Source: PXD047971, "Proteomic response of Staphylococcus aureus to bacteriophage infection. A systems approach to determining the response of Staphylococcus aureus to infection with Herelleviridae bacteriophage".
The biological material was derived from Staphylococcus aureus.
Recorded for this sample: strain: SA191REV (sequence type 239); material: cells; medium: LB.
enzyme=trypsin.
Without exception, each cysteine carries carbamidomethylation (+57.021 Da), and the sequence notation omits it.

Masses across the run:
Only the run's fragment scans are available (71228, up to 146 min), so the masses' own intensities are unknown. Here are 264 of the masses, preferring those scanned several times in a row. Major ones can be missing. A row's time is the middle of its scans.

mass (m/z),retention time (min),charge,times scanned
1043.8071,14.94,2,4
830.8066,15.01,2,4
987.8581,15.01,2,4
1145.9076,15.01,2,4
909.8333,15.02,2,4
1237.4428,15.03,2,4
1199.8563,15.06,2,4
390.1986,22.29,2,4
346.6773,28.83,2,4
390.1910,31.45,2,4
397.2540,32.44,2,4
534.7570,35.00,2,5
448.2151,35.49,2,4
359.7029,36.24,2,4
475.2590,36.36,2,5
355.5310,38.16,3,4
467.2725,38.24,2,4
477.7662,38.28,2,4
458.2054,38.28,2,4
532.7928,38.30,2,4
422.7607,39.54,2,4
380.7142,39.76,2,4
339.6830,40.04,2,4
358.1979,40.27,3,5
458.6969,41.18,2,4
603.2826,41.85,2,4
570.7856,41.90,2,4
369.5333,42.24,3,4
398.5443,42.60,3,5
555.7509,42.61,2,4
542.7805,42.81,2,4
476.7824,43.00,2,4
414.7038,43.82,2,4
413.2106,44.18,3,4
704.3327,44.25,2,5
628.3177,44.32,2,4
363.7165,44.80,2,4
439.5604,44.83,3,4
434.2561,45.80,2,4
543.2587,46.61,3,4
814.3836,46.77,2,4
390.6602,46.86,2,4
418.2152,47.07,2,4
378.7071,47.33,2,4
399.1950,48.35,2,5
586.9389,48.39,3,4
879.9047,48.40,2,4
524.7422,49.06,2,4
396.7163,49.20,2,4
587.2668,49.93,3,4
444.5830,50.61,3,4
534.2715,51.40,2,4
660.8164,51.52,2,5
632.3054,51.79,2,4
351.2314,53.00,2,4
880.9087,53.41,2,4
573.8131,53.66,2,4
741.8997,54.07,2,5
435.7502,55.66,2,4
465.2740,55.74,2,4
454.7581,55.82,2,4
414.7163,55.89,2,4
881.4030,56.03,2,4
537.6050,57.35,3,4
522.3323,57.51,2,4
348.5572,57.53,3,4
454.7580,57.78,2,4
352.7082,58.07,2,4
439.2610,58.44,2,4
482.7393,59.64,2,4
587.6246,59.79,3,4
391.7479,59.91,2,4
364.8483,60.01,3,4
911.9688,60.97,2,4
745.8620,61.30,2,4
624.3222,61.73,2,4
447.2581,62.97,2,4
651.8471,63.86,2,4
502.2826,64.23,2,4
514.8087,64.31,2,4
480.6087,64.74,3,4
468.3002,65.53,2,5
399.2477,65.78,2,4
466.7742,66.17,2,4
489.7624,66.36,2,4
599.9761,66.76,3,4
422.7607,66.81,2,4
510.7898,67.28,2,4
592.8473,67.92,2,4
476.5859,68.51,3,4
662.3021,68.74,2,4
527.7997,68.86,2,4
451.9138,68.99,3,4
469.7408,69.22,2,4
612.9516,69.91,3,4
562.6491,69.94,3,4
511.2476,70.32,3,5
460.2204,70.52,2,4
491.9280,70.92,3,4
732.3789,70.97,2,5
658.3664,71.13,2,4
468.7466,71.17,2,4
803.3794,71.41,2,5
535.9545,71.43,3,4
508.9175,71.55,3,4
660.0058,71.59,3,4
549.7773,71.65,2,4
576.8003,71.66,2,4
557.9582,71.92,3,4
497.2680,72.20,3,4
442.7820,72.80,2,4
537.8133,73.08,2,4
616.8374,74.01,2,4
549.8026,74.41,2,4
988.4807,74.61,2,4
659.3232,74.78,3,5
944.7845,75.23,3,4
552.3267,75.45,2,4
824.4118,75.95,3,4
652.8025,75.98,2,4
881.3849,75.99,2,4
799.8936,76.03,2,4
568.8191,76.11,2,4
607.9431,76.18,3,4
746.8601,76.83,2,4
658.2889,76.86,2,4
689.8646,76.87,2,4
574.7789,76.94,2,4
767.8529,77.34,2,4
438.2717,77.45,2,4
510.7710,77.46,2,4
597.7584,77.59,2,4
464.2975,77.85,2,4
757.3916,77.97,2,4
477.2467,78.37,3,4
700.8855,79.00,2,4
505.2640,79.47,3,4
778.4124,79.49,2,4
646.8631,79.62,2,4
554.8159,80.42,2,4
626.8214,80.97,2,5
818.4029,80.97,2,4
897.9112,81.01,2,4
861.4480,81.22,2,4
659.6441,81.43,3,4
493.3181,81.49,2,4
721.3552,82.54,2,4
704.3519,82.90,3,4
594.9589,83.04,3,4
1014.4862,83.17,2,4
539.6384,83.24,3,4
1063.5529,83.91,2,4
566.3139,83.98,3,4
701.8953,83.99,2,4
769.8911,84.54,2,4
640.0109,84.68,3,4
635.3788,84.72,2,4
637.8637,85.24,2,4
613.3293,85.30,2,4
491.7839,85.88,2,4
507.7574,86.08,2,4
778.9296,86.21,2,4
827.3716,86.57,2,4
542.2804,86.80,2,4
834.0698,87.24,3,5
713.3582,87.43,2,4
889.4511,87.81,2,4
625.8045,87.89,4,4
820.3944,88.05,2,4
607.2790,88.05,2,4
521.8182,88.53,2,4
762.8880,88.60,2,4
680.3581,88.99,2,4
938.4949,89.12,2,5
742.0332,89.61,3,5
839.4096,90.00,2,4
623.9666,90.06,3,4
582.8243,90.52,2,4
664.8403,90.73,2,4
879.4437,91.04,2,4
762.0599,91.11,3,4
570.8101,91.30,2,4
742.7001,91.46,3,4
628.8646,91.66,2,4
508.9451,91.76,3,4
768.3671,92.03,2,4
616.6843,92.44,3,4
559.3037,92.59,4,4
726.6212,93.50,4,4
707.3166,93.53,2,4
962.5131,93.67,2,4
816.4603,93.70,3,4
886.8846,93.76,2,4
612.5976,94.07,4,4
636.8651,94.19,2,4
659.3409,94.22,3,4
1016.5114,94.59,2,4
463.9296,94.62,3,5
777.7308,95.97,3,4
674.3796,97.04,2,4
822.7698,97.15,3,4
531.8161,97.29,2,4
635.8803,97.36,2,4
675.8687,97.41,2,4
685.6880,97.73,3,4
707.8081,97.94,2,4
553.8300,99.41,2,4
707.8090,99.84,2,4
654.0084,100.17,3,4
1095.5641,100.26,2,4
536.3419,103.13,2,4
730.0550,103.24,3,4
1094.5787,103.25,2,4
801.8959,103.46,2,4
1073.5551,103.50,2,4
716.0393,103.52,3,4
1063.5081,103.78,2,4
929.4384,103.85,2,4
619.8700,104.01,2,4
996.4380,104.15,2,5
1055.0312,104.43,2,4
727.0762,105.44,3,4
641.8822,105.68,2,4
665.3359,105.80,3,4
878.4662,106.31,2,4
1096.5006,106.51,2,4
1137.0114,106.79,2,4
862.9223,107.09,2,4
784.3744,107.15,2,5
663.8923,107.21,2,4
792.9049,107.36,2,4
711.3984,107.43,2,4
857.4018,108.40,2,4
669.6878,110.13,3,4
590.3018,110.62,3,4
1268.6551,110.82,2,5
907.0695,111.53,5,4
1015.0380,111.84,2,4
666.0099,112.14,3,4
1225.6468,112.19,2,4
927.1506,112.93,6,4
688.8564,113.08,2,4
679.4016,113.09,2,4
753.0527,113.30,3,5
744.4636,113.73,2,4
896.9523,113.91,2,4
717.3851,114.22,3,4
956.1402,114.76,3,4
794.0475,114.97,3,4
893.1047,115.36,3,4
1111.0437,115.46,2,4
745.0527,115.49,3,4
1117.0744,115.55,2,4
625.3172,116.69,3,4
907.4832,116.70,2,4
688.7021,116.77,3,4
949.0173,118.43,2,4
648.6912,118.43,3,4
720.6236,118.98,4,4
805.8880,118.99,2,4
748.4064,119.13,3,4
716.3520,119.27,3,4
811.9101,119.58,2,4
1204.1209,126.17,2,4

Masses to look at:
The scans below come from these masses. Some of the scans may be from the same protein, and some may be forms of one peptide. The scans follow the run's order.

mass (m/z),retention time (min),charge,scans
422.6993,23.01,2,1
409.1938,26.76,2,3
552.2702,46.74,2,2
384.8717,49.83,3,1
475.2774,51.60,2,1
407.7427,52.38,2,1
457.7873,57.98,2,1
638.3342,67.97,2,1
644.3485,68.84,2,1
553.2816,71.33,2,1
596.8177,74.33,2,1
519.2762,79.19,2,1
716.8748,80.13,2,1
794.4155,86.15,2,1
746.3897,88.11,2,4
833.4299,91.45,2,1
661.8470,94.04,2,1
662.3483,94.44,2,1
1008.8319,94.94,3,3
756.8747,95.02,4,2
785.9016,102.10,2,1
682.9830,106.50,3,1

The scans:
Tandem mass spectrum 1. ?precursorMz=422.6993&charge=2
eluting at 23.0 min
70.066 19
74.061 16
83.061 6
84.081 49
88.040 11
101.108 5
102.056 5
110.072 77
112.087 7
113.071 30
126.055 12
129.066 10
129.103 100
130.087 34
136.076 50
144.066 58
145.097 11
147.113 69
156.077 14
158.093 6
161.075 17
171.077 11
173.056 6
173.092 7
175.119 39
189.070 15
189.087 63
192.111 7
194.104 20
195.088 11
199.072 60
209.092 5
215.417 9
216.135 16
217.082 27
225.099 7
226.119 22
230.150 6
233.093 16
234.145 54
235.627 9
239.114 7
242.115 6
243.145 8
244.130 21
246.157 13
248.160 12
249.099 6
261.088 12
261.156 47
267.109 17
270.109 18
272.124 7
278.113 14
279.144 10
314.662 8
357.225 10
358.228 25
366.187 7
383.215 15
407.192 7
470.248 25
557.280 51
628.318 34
Match: DTASSHAR
Confidence in the match: confident, 99%
Protein: ATP-dependent 6-phosphofructokinase (pfkA, P65694)
Interpreted peaks: 74.061 [T immonium] | 88.040 [a1] | 110.072 [H immonium] | 112.087 [R-17 immonium] | 158.093 [y1-17] | 175.119 [y1] | 189.087 [a2] | 199.072 [b2-18] | 217.082 [b2] | 235.627 [y4(2+)] | 246.157 [y2] | 270.109 [b3-18] | 279.144 [y5(2+)] | 314.662 [y6(2+)] | 366.187 [y3-17] | 383.215 [y3] | 470.248 [y4] | 557.280 [y5] | 628.318 [y6]

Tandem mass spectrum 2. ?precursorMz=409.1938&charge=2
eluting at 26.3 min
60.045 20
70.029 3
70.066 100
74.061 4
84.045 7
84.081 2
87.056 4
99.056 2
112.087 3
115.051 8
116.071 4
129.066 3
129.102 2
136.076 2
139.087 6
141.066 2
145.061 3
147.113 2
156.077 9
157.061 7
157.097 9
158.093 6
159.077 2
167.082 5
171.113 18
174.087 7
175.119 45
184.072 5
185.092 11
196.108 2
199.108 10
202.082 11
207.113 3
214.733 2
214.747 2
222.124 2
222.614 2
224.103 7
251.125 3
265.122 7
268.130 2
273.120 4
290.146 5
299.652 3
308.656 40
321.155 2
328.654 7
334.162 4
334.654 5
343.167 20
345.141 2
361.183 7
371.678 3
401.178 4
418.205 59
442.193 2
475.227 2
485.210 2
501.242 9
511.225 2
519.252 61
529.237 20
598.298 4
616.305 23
Match: GGSPTGADR
Confidence in the match: confident, 99%
Protein: ATP-dependent 6-phosphofructokinase (pfkA, P65694)
Interpreted peaks: 60.045 [S immonium] | 70.066 [P immonium] | 74.061 [T immonium] | 87.056 [a2] | 112.087 [R-17 immonium] | 115.051 [b2] | 129.066 [internal-GA] | 141.066 [internal-TG-18] | 145.061 [internal-GS] | 157.097 [internal-SP-28] | 158.093 [y1-17] | 159.077 [internal-TG] | 167.082 [internal-SP-18] | 171.113 [internal-PT-28] | 174.087 [a3] | 175.119 [y1] | 184.072 [b3-18] | 185.092 [internal-SP] | 199.108 [internal-PT] | 202.082 [b3] | 251.125 [y5-18(2+)] | 273.120 [y2-17] | 290.146 [y2] | 299.652 [y6-18(2+)] | 308.656 [y6(2+)] | 345.141 [internal-TGAD] | 361.183 [y3] | 371.678 [y8-18(2+)] | 401.178 [y4-17] | 418.205 [y4] | 442.193 [internal-PTGAD] | 501.242 [y5-18] | 519.252 [y5] | 598.298 [y6-18] | 616.305 [y6]

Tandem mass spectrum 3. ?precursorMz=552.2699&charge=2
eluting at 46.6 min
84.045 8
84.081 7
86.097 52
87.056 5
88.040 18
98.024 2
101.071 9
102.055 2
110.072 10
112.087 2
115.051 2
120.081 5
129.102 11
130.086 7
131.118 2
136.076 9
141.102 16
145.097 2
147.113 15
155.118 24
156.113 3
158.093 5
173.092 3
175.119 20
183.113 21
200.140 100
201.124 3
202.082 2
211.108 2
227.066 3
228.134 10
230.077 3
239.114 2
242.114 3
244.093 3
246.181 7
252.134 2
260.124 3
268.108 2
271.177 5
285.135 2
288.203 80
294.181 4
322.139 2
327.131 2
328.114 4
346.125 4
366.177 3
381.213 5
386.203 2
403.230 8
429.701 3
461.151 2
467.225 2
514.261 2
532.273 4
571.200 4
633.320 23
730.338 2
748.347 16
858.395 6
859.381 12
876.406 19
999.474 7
Match: NIQDTEDLR
Confidence in the match: confident, 99%
Protein: Signal recognition particle receptor FtsY (ftsY, A0ABD6JHV9)
Interpreted peaks: 84.045 [E-18 immonium] | 86.097 [L/I immonium] | 87.056 [a1] | 88.040 [D immonium] | 101.071 [Q immonium] | 102.055 [E immonium] | 112.087 [R-17 immonium] | 158.093 [y1-17] | 175.119 [y1] | 200.140 [a2] | 211.108 [b2-17] | 228.134 [b2] | 244.093 [internal-QD] | 271.177 [y2-17] | 288.203 [y2] | 328.114 [internal-DTE-18] | 346.125 [internal-DTE] | 386.203 [y3-17] | 403.230 [y3] | 429.701 [y7-18(2+)] | 461.151 [internal-DTED] | 514.261 [y4-18] | 532.273 [y4] | 633.320 [y5] | 730.338 [y6-18] | 748.347 [y6] | 858.395 [y7-18] | 859.381 [y7-17] | 876.406 [y7]

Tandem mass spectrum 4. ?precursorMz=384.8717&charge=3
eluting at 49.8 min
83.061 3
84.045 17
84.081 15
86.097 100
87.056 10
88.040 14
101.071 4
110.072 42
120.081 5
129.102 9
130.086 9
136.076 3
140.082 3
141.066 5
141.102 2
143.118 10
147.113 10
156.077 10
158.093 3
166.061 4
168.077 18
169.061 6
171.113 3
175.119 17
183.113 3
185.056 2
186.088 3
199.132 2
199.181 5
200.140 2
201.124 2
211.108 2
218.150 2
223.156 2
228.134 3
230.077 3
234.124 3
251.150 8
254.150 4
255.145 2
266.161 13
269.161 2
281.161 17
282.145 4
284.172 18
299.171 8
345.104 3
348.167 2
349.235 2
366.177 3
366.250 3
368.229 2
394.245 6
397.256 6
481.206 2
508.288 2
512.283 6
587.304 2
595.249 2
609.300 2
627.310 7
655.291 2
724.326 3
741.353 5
Match: QGLLNDDIHK
Confidence in the match: confident, 99%
Protein: ATP-dependent 6-phosphofructokinase (pfkA, P65694)
Interpreted peaks: 84.045 [Q-17 immonium] | 84.081 [K-17 immonium] | 86.097 [L/I immonium] | 87.056 [N immonium] | 88.040 [D immonium] | 101.071 [a1] | 110.072 [H immonium] | 129.102 [y1-18] | 130.086 [y1-17] | 143.118 [internal-GL-28] | 147.113 [y1] | 158.093 [a2] | 168.077 [b2-18] | 169.061 [b2-17] | 171.113 [internal-GL] | 186.088 [b2] | 199.132 [y3(2+)] | 200.140 [internal-LN-28] | 223.156 [internal-IH-28] | 228.134 [internal-LN] | 230.077 [internal-ND] | 251.150 [internal-IH] | 266.161 [y2-18] | 281.161 [b3-18] | 282.145 [b3-17] | 284.172 [y2] | 299.171 [b3] | 345.104 [internal-NDD] | 366.177 [internal-DIH] | 394.245 [b4-18] | 397.256 [y3] | 481.206 [internal-DDIH] | 508.288 [b5-18] | 512.283 [y4] | 609.300 [y5-18] | 627.310 [y5] | 724.326 [y6-17] | 741.353 [y6]

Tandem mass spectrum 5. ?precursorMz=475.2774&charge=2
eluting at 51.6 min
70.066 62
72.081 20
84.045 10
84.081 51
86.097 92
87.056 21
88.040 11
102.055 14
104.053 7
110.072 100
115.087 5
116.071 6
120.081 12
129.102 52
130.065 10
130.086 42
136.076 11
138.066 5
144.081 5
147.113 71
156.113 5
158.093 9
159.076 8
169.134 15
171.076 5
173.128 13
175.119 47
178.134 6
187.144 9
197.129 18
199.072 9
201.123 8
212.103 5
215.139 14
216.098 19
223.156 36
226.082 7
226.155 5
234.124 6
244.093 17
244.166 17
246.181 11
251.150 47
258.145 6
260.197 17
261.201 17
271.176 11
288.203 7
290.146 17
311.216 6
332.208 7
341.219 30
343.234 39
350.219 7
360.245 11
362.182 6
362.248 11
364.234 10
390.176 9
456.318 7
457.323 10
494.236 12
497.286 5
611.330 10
Match: NELHIPVK
Confidence in the match: confident, 99%
Protein: Signal recognition particle receptor FtsY (ftsY, A0ABD6JHV9)
Interpreted peaks: 70.066 [P immonium] | 72.081 [V immonium] | 84.045 [E-18 immonium] | 84.081 [K-17 immonium] | 86.097 [L/I immonium] | 87.056 [a1] | 102.055 [E immonium] | 110.072 [H immonium] | 129.102 [y1-18] | 130.086 [y1-17] | 147.113 [y1] | 169.134 [internal-PV-28] | 197.129 [internal-PV] | 216.098 [a2] | 223.156 [internal-LH-28] | 226.082 [b2-18] | 244.093 [b2] | 246.181 [y2] | 251.150 [internal-LH] | 343.234 [y3] | 364.234 [internal-LHI] | 456.318 [y4] | 494.236 [b4]

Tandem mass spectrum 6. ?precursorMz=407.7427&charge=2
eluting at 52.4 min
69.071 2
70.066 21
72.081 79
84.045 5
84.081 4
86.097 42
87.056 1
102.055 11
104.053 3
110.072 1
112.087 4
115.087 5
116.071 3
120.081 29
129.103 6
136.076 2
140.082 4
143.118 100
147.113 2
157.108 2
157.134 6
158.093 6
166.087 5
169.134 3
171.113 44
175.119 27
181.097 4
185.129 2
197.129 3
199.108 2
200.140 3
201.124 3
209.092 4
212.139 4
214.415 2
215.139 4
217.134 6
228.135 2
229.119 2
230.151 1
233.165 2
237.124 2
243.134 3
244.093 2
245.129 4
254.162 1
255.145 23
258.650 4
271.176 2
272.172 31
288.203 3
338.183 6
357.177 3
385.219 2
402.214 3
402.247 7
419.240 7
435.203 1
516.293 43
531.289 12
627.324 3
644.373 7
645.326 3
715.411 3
Match: VAIENLR
Confidence in the match: probable, 90%
Protein: ATP-dependent 6-phosphofructokinase (pfkA, P65694)
Interpreted peaks: 72.081 [V immonium] | 84.045 [E-18 immonium] | 86.097 [L/I immonium] | 87.056 [N immonium] | 102.055 [E immonium] | 112.087 [R-17 immonium] | 143.118 [a2] | 157.108 [y1-18] | 157.134 [internal-AI-28] | 158.093 [y1-17] | 171.113 [b2] | 175.119 [y1] | 185.129 [internal-AI] | 200.140 [internal-NL-28] | 215.139 [internal-IE-28] | 228.135 [internal-NL] | 243.134 [internal-IE] | 244.093 [internal-EN] | 271.176 [y2-17] | 288.203 [y2] | 357.177 [internal-IEN] | 385.219 [y3-17] | 402.247 [y3] | 531.289 [y4] | 644.373 [y5] | 715.411 [y6]

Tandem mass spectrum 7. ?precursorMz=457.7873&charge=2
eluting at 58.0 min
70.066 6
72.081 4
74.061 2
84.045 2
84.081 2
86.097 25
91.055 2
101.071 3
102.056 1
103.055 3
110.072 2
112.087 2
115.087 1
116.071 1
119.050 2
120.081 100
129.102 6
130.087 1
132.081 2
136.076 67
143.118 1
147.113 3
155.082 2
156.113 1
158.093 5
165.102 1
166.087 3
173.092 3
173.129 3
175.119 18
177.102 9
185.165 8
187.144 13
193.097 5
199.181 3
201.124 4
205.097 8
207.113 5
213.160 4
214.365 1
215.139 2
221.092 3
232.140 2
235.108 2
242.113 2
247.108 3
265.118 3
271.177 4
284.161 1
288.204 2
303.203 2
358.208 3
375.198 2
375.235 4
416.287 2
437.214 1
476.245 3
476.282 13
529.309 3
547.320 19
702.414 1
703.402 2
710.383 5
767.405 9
Match: IVLITGGNK
Confidence in the match: probable, 90%
Protein: SDR family NAD(P)-dependent oxidoreductase (G0Z46_03965, A0A6G4QCZ0)
Interpreted peaks: 72.081 [V immonium] | 74.061 [T immonium] | 84.081 [K-17 immonium] | 86.097 [L/I immonium] | 129.102 [y1-18] | 130.087 [y1-17] | 147.113 [y1] | 185.165 [a2] | 213.160 [b2] | 375.198 [y4] | 476.245 [y5] | 702.414 [y7]

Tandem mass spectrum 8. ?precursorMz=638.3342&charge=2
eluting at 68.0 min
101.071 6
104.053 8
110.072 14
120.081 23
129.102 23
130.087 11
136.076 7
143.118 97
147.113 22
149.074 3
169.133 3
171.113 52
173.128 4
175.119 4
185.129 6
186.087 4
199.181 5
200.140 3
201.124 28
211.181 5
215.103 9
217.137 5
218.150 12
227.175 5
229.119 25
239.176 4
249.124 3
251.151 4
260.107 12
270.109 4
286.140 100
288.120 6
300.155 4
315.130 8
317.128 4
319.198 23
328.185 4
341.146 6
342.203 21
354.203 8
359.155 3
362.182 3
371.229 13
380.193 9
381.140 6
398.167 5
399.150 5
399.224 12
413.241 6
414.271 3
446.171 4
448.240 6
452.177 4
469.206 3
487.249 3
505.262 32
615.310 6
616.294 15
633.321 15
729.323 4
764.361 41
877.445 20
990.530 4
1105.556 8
Match: AVDLLMQGETAK
Confidence in the match: confident, 99%
Protein: ATP-dependent 6-phosphofructokinase (pfkA, P65694)
Interpreted peaks: 101.071 [Q immonium] | 104.053 [M immonium] | 129.102 [y1-18] | 130.087 [y1-17] | 143.118 [a2] | 147.113 [y1] | 171.113 [b2] | 186.087 [internal-QG] | 199.181 [internal-LL-28] | 200.140 [y2-18] | 201.124 [y2-17] | 215.103 [internal-VD] | 218.150 [y2] | 227.175 [internal-LL] | 229.119 [internal-DL] | 260.107 [internal-MQ] | 270.109 [internal-GET-18] | 286.140 [b3] | 288.120 [internal-GET] | 315.130 [internal-QGE] | 317.128 [internal-MQG] | 319.198 [y3] | 328.185 [internal-VDL] | 342.203 [internal-DLL] | 359.155 [internal-GETA] | 371.229 [a4] | 399.224 [b4] | 446.171 [internal-MQGE] | 448.240 [y4] | 487.249 [y5-18] | 505.262 [y5] | 615.310 [y6-18] | 616.294 [y6-17] | 633.321 [y6] | 764.361 [y7] | 877.445 [y8] | 990.530 [y9] | 1105.556 [y10]

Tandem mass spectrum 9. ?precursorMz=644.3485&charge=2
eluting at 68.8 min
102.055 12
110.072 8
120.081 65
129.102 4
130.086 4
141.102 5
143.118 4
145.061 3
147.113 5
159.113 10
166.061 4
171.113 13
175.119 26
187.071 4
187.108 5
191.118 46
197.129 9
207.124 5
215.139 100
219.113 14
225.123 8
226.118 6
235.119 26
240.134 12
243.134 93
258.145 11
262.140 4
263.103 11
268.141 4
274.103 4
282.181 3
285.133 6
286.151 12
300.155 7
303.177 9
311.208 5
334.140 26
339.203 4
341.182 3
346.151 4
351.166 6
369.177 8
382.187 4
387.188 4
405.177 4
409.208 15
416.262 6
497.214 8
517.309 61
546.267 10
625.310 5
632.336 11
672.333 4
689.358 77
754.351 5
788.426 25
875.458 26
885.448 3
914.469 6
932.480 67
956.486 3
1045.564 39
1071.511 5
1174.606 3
Match: LELGSVGDTIQR
Confidence in the match: confident, 99%
Protein: ATP-dependent 6-phosphofructokinase (pfkA, P65694)
Interpreted peaks: 102.055 [E immonium] | 143.118 [internal-LG-28] | 145.061 [internal-GS] | 159.113 [internal-SV-28] | 171.113 [internal-LG] | 175.119 [y1] | 187.108 [internal-SV] | 215.139 [a2] | 225.123 [b2-18] | 240.134 [internal-LGS-18] | 243.134 [b2] | 258.145 [internal-LGS] | 274.103 [internal-GDT] | 286.151 [y2-17] | 300.155 [internal-ELG] | 303.177 [y2] | 387.188 [internal-ELGS] | 416.262 [y3] | 517.309 [y4] | 632.336 [y5] | 672.333 [y6-17] | 689.358 [y6] | 788.426 [y7] | 875.458 [y8] | 914.469 [y9-18] | 932.480 [y9] | 1045.564 [y10] | 1174.606 [y11]

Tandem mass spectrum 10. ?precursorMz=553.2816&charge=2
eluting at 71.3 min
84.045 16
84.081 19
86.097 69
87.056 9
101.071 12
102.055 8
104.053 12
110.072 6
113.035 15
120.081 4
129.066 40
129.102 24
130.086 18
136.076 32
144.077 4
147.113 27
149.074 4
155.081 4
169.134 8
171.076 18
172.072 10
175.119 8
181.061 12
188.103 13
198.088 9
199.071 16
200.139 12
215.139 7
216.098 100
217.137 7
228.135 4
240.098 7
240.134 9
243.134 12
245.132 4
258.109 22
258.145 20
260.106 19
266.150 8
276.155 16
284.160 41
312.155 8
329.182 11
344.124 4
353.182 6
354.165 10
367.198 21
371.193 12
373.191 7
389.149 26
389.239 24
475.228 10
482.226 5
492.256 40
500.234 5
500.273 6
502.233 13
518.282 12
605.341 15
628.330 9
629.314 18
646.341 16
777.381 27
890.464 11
Match: TNLMQELEK
Confidence in the match: confident, 99%
Protein: Signal recognition particle receptor FtsY (ftsY, A0ABD6JHV9)
Interpreted peaks: 84.045 [E-18 immonium] | 84.081 [K-17 immonium] | 86.097 [L/I immonium] | 87.056 [N immonium] | 101.071 [Q immonium] | 102.055 [E immonium] | 104.053 [M immonium] | 129.102 [y1-18] | 130.086 [y1-17] | 147.113 [y1] | 188.103 [a2] | 198.088 [b2-18] | 199.071 [b2-17] | 200.139 [internal-NL-28] | 215.139 [internal-EL-28] | 216.098 [b2] | 217.137 [internal-LM-28] | 228.135 [internal-NL] | 240.098 [internal-QE-18] | 243.134 [internal-EL] | 245.132 [internal-LM] | 258.109 [internal-QE] | 258.145 [y2-18] | 260.106 [internal-MQ] | 276.155 [y2] | 312.155 [b3-17] | 329.182 [b3] | 353.182 [internal-QEL-18] | 371.193 [internal-QEL] | 373.191 [internal-LMQ] | 389.149 [internal-MQE] | 389.239 [y3] | 500.234 [internal-QELE] | 500.273 [y4-18] | 502.233 [internal-LMQE] | 518.282 [y4] | 628.330 [y5-18] | 629.314 [y5-17] | 646.341 [y5] | 777.381 [y6] | 890.464 [y7]

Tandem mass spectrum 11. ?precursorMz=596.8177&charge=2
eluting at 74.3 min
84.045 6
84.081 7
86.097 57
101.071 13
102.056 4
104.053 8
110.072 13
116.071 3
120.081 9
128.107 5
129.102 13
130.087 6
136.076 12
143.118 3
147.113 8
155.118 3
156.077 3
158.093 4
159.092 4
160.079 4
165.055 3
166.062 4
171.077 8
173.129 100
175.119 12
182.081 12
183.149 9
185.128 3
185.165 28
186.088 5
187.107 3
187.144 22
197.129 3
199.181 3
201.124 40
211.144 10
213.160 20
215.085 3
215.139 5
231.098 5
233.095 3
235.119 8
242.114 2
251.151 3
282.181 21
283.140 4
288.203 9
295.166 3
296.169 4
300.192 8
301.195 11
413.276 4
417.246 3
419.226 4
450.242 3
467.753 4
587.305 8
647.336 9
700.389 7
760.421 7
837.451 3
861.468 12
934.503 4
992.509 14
Match: TVMTLTEELR
Confidence in the match: confident, 99%
Protein: Signal recognition particle receptor FtsY (ftsY, A0ABD6JHV9)
Interpreted peaks: 84.045 [E-18 immonium] | 86.097 [L/I immonium] | 102.056 [E immonium] | 104.053 [M immonium] | 158.093 [y1-17] | 173.129 [a2] | 175.119 [y1] | 187.144 [internal-TL-28] | 197.129 [internal-TL-18] | 201.124 [b2] | 215.085 [internal-MT-18] | 215.139 [internal-TL] | 231.098 [internal-TE] | 233.095 [internal-MT] | 288.203 [y2] | 417.246 [y3] | 760.421 [y6] | 861.468 [y7] | 992.509 [y8]

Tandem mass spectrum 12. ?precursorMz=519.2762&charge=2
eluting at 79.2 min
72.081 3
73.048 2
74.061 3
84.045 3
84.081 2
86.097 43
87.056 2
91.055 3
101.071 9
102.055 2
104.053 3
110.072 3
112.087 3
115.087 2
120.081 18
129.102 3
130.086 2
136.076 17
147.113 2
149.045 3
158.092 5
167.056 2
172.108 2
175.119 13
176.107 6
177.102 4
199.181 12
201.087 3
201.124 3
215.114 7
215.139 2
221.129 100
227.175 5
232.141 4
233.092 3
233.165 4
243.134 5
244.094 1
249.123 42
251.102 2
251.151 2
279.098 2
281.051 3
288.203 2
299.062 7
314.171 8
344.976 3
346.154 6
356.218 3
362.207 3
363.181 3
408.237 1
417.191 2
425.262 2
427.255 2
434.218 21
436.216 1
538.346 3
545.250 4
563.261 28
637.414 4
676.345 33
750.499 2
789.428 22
Match: TFIIEAMGR
Confidence in the match: confident, 99%
Protein: ATP-dependent 6-phosphofructokinase (pfkA, P65694)
Interpreted peaks: 74.061 [a1] | 84.045 [E-18 immonium] | 86.097 [L/I immonium] | 102.055 [E immonium] | 104.053 [M immonium] | 112.087 [R-17 immonium] | 120.081 [F immonium] | 158.092 [y1-17] | 175.119 [y1] | 199.181 [internal-II-28] | 201.087 [internal-EA] | 215.114 [y2-17] | 215.139 [internal-IE-28] | 221.129 [a2] | 227.175 [internal-II] | 232.141 [y2] | 243.134 [internal-IE] | 249.123 [b2] | 314.171 [internal-IEA] | 346.154 [y3-17] | 356.218 [internal-IIE] | 362.207 [b3] | 363.181 [y3] | 417.191 [y4-17] | 427.255 [internal-IIEA] | 434.218 [y4] | 545.250 [y5-18] | 563.261 [y5] | 676.345 [y6] | 789.428 [y7]

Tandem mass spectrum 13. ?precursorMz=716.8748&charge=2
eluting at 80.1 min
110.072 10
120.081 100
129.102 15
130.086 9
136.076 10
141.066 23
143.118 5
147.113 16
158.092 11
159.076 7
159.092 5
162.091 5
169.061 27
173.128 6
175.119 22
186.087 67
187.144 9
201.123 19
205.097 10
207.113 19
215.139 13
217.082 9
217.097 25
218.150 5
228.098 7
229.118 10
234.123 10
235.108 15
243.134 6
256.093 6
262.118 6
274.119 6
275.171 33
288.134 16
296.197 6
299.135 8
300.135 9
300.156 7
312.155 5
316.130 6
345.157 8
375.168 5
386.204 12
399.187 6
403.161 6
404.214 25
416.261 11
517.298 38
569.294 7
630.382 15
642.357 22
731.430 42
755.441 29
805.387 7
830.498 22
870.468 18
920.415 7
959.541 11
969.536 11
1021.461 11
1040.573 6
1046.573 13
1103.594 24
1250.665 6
Match: unassigned

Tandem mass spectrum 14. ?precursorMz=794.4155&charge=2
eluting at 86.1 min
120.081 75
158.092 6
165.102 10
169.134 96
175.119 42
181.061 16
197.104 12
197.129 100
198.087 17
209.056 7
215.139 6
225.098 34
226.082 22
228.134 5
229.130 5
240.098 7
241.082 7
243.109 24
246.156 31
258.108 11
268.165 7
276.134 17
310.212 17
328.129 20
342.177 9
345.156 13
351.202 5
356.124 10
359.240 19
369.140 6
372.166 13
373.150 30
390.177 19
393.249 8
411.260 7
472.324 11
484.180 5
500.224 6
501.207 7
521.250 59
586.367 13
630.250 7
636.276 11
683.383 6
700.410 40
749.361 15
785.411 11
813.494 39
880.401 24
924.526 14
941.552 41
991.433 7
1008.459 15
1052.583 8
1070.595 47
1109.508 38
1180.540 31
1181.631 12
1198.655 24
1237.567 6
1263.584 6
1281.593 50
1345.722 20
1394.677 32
Match: QNFQEQLNNLIAR
Confidence in the match: confident, 99%
Protein: a variant or close relative of Signal recognition particle receptor FtsY (ftsY, A0ABD6JHV9)
Interpreted peaks: 120.081 [F immonium] | 158.092 [y1-17] | 175.119 [y1] | 225.098 [b2-18] | 226.082 [b2-17] | 228.134 [internal-LN] | 229.130 [y2-17] | 240.098 [internal-QE-18] | 243.109 [b2] | 246.156 [y2] | 258.108 [internal-QE] | 276.134 [internal-FQ] | 342.177 [internal-LNN] | 359.240 [y3] | 372.166 [b3-18] | 373.150 [b3-17] | 390.177 [b3] | 472.324 [y4] | 500.224 [b4-18] | 501.207 [b4-17] | 586.367 [y5] | 630.250 [b5-17] | 683.383 [y6-17] | 700.410 [y6] | 785.411 [parent-18(2+)] | 813.494 [y7] | 924.526 [y8-17] | 941.552 [y8] | 1052.583 [y9-18] | 1070.595 [y9] | 1181.631 [y10-17] | 1198.655 [y10] | 1345.722 [y11]

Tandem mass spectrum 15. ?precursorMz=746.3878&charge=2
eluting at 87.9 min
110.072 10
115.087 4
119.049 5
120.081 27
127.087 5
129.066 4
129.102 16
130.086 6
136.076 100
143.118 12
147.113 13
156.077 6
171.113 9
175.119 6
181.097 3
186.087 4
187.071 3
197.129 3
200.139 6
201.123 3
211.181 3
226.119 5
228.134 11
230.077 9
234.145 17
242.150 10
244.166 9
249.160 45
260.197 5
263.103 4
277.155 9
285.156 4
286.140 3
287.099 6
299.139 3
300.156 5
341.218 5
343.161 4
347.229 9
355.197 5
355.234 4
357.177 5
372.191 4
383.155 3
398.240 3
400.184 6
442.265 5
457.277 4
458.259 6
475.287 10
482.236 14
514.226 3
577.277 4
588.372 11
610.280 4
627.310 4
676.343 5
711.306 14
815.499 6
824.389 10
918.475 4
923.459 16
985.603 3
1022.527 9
Match: GIEGLVVIGGDGSYR
Confidence in the match: probable, 90%
Protein: ATP-dependent 6-phosphofructokinase (pfkA, P65694)
Interpreted peaks: 136.076 [Y immonium] | 143.118 [a2] | 171.113 [b2] | 175.119 [y1] | 228.134 [internal-IGG] | 230.077 [internal-GGD] | 287.099 [internal-GGDG] | 300.156 [b3] | 343.161 [internal-IGGD] | 357.177 [b4] | 482.236 [y4] | 711.306 [y7] | 824.389 [y8] | 923.459 [y9] | 1022.527 [y10]

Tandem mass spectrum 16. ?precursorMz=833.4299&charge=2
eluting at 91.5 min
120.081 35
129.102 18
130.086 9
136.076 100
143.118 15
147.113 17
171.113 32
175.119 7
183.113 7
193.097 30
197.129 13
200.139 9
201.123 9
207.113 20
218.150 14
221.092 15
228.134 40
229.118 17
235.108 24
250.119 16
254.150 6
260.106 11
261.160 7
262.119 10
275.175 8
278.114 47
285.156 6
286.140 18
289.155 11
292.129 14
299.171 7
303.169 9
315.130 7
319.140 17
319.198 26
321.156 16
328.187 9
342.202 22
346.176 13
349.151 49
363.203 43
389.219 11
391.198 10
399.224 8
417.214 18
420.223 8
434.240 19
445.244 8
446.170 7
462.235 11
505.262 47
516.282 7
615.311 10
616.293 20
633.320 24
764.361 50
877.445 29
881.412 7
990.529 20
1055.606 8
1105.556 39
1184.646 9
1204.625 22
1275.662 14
Compared with scan 8, this peptide measures about 390.19 Da heavier. Shared peaks include that scan's y2, y3, y5, y6, y7, y8, y9 and y10.
Match: LGGYAVDLLMQGETAK
Confidence in the match: confident, 99%
Protein: ATP-dependent 6-phosphofructokinase (pfkA, P65694)
Interpreted peaks: 129.102 [y1-18] | 130.086 [y1-17] | 136.076 [Y immonium] | 143.118 [a2] | 147.113 [y1] | 171.113 [b2] | 193.097 [internal-GY-28] | 200.139 [a3] | 201.123 [y2-17] | 207.113 [internal-YA-28] | 218.150 [y2] | 221.092 [internal-GY] | 228.134 [b3] | 229.118 [internal-DL] | 235.108 [internal-YA] | 260.106 [internal-MQ] | 278.114 [internal-GGY] | 286.140 [internal-AVD] | 292.129 [internal-GYA] | 315.130 [internal-QGE] | 319.198 [y3] | 328.187 [internal-VDL] | 342.202 [internal-DLL] | 349.151 [internal-GGYA] | 363.203 [a4] | 391.198 [b4] | 399.224 [internal-AVDL] | 434.240 [a5] | 446.170 [internal-MQGE] | 462.235 [b5] | 505.262 [y5] | 615.311 [y6-18] | 616.293 [y6-17] | 633.320 [y6] | 764.361 [y7] | 877.445 [y8] | 990.529 [y9] | 1105.556 [y10] | 1204.625 [y11] | 1275.662 [y12]

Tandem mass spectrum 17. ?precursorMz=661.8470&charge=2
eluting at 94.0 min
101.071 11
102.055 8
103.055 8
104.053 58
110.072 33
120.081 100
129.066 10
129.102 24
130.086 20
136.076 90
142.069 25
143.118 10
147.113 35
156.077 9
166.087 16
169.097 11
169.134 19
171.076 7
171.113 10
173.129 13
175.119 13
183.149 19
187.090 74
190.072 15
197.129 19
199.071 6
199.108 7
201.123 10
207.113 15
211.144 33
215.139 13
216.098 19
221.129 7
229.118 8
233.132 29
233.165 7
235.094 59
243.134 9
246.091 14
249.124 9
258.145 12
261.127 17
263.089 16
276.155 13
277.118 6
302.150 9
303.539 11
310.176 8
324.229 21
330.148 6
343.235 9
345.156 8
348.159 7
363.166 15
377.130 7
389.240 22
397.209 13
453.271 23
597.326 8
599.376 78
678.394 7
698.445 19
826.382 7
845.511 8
Match: MMNTFVPLLEK
Confidence in the match: confident, 99%
Protein: SDR family NAD(P)-dependent oxidoreductase (G0Z46_03965, A0A6G4QCZ0)
Interpreted peaks: 102.055 [E immonium] | 104.053 [M immonium] | 120.081 [F immonium] | 129.102 [y1-18] | 130.086 [y1-17] | 147.113 [y1] | 235.094 [a2] | 258.145 [y2-18] | 263.089 [b2] | 276.155 [y2] | 324.229 [internal-PLL] | 345.156 [internal-NTF-18] | 363.166 [internal-NTF] | 377.130 [b3] | 389.240 [y3] | 453.271 [internal-PLLE] | 599.376 [y5] | 698.445 [y6] | 845.511 [y7]

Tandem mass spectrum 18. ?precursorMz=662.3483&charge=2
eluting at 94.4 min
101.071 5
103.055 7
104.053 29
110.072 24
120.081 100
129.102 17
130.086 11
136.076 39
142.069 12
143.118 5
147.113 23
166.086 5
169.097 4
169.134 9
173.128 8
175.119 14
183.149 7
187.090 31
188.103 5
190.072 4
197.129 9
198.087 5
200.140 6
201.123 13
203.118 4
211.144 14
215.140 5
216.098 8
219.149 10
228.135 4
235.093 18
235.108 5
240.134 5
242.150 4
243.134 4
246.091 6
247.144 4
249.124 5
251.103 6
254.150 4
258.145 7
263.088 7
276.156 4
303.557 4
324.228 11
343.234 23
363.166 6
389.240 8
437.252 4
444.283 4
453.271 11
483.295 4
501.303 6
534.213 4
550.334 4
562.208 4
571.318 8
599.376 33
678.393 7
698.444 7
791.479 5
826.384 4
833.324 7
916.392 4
Match: MMNTFVPLLEK with an M+1 precursor
Confidence in the match: confident, 99%
Protein: SDR family NAD(P)-dependent oxidoreductase (G0Z46_03965, A0A6G4QCZ0)
Interpreted peaks: 104.053 [M immonium] | 120.081 [F immonium] | 129.102 [y1-18] | 130.086 [y1-17] | 147.113 [y1] | 235.093 [a2] | 258.145 [y2-18] | 263.088 [b2] | 276.156 [y2] | 324.228 [internal-PLL] | 363.166 [internal-NTF] | 389.240 [y3] | 453.271 [internal-PLLE] | 599.376 [y5] | 698.444 [y6]

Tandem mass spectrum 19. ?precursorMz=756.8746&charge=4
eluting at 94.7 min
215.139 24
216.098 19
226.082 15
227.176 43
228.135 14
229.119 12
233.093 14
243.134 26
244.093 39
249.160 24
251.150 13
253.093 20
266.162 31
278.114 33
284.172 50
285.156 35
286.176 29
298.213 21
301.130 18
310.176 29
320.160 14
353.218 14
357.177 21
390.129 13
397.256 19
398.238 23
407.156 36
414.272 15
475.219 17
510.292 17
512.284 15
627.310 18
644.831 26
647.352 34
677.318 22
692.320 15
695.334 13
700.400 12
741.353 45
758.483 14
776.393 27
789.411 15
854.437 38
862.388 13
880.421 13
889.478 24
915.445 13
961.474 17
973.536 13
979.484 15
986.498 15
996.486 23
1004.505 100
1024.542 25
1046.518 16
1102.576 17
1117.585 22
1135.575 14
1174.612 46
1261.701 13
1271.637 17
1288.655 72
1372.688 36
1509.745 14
Against scan 4, this peptide measures about 1871.88 Da heavier. Recurring here: that scan's y2, y3, y4, y5 and y6.
Match: TAIYNEIEVYGVYHGYQGLLNDDIHK
Confidence in the match: probable, 90%
Protein: ATP-dependent 6-phosphofructokinase (pfkA, P65694)
Interpreted peaks: 266.162 [y2-18] | 284.172 [y2] | 286.176 [b3] | 320.160 [internal-VYG] | 357.177 [internal-NEI] | 397.256 [y3] | 398.238 [internal-GLLN] | 407.156 [internal-YNE] | 512.284 [y4] | 627.310 [y5] | 692.320 [b6] | 741.353 [y6] | 854.437 [y7] | 996.486 [y17(2+)] | 1024.542 [y9] | 1135.575 [y10-17] | 1372.688 [y12] | 1509.745 [y13]

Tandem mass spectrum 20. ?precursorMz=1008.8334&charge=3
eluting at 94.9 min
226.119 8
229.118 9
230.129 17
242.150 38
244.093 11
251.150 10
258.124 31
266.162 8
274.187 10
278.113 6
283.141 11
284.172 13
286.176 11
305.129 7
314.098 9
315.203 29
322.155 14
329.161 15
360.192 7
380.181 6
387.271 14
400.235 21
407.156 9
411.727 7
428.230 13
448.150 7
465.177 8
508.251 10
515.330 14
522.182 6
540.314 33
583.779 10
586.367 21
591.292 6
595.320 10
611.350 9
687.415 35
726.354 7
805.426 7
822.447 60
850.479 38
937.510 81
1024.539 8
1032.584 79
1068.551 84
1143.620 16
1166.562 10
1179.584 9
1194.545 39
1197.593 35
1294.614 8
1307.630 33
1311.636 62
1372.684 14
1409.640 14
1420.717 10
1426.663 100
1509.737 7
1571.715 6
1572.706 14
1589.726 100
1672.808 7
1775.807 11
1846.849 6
Same neutral mass as scan 19, in a different charge state and at about the same time. The peaks in common include that scan's b3, y2, y9, y12 and y13.
Match: TAIYNEIEVYGVYHGYQGLLNDDIHK
Confidence in the match: possible, 60%
Not ruled out: none of these (possible, 40%)
Protein: ATP-dependent 6-phosphofructokinase (pfkA, P65694), if the peptide is right
Interpreted peaks: 266.162 [y2-18] | 284.172 [y2] | 286.176 [b3] | 1024.539 [y9] | 1372.684 [y12] | 1509.737 [y13] | 1672.808 [y14]
Looks chimeric with: VAAWYDNEMSYTAQLVR [z=2] - 242.150 [b3] | 274.187 [y2] | 387.271 [y3] | 428.230 [b4] | 515.330 [y4] | 586.367 [y5] | 591.292 [b5] | 687.415 [y6] | 850.479 [y7] | 937.510 [y8] | 1068.551 [y9] | 1197.593 [y10] | 1311.636 [y11] | 1426.663 [y12] | 1589.726 [y13] | 1775.807 [y14] | 1846.849 [y15]

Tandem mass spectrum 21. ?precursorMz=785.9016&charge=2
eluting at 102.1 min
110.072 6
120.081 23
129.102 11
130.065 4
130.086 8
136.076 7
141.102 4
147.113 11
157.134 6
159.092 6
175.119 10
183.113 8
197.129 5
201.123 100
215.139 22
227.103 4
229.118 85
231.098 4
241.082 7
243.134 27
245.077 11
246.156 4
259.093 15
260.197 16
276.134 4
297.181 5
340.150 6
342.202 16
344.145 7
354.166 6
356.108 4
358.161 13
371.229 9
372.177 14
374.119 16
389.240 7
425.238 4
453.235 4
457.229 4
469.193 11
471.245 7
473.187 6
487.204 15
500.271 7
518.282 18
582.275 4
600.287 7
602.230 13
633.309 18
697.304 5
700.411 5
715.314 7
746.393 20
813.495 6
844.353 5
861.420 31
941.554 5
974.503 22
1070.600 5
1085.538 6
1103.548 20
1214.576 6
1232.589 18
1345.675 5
Relative to scan 14, the neutral mass is about 17.03 Da lighter. Recurring here: scan 14's y1, y2, y6, y7, y8 and y9.
Match: [-17.0265]-QNFQEQLNNLIAR
Confidence in the match: probable, 90%
Protein: a variant or close relative of Signal recognition particle receptor FtsY (ftsY, A0ABD6JHV9)
Interpreted peaks: 120.081 [F immonium] | 175.119 [y1] | 246.156 [y2] | 700.411 [y6] | 813.495 [y7] | 941.554 [y8] | 1070.600 [y9]

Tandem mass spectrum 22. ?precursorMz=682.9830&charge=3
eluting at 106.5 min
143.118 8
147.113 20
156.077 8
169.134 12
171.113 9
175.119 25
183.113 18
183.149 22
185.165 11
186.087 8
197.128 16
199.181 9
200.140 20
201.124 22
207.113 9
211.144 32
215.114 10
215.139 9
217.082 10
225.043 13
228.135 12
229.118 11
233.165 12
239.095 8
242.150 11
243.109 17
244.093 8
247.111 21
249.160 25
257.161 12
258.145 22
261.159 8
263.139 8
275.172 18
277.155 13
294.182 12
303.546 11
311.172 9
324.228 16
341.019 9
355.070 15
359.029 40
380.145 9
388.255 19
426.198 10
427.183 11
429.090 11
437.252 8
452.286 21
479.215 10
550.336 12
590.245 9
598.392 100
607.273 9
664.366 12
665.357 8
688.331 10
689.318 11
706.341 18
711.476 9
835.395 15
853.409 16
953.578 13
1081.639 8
Match: HSIVLVAEGCMTAQDCQK
Confidence in the match: possible, 60%
Not ruled out: none of these (possible, 40%)
Protein: ATP-dependent 6-phosphofructokinase (pfkA, P65694), if the peptide is right
Interpreted peaks: 147.113 [y1] | 257.161 [y2-18] | 258.145 [y2-17] | 275.172 [y2] | 437.252 [b4] | 550.336 [b5]
Looks chimeric with: QVTDYVFIGAGGGAIPLLQK [z=3] - 228.135 [b2] | 388.255 [y3] | 598.392 [y5] | 607.273 [b5] | 706.341 [b6] | 711.476 [y6] | 853.409 [b7] | 953.578 [y10] | 1081.639 [y12]

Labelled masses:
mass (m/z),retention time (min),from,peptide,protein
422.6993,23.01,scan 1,DTASSHAR,pfkA
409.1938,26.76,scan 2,GGSPTGADR,pfkA
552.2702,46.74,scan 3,NIQDTEDLR,ftsY
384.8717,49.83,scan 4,QGLLNDDIHK,pfkA
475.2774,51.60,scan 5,NELHIPVK,ftsY
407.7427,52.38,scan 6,VAIENLR,pfkA
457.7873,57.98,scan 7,IVLITGGNK,SDR family NAD(P)-dependent oxidoreductase (A0A6G4QCZ0)
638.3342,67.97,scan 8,AVDLLMQGETAK,pfkA
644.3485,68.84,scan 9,LELGSVGDTIQR,pfkA
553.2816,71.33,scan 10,TNLMQELEK,ftsY
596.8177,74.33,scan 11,TVMTLTEELR,ftsY
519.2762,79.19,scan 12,TFIIEAMGR,pfkA
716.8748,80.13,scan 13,no label,-
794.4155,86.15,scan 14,QNFQEQLNNLIAR,a variant or close relative of ftsY
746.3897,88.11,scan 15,GIEGLVVIGGDGSYR,pfkA
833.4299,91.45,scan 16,LGGYAVDLLMQGETAK,pfkA
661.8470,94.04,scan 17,MMNTFVPLLEK,SDR family NAD(P)-dependent oxidoreductase (A0A6G4QCZ0)
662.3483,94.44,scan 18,MMNTFVPLLEK with an M+1 precursor,SDR family NAD(P)-dependent oxidoreductase (A0A6G4QCZ0)
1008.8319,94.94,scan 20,TAIYNEIEVYGVYHGYQGLLNDDIHK (uncertain),"pfkA, if the peptide is right"
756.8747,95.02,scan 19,TAIYNEIEVYGVYHGYQGLLNDDIHK,pfkA
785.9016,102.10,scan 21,[-17.0265]-QNFQEQLNNLIAR,a variant or close relative of ftsY
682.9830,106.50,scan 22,HSIVLVAEGCMTAQDCQK (uncertain),"pfkA, if the peptide is right"

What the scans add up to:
- Scans 1, 2, 4, 6, 8, 9, 12, 15, 16 and 19: 10 peptides of ATP-dependent 6-phosphofructokinase (pfkA, P65694). These scans cover residues 26-63, 84-90, 93-107, 157-173, 255-263 and 269-284 of its 322 residues. Scans 20 and 22 may belong here too.
- Scans 3, 5, 10, 11, 14 and 21: 5 peptides of Signal recognition particle receptor FtsY (ftsY, A0ABD6JHV9) or of its close relatives.
- Scans 7, 17 and 18: 2 peptides of SDR family NAD(P)-dependent oxidoreductase (G0Z46_03965, A0A6G4QCZ0). These scans cover residues 4-12 and 113-123 of its 234 residues.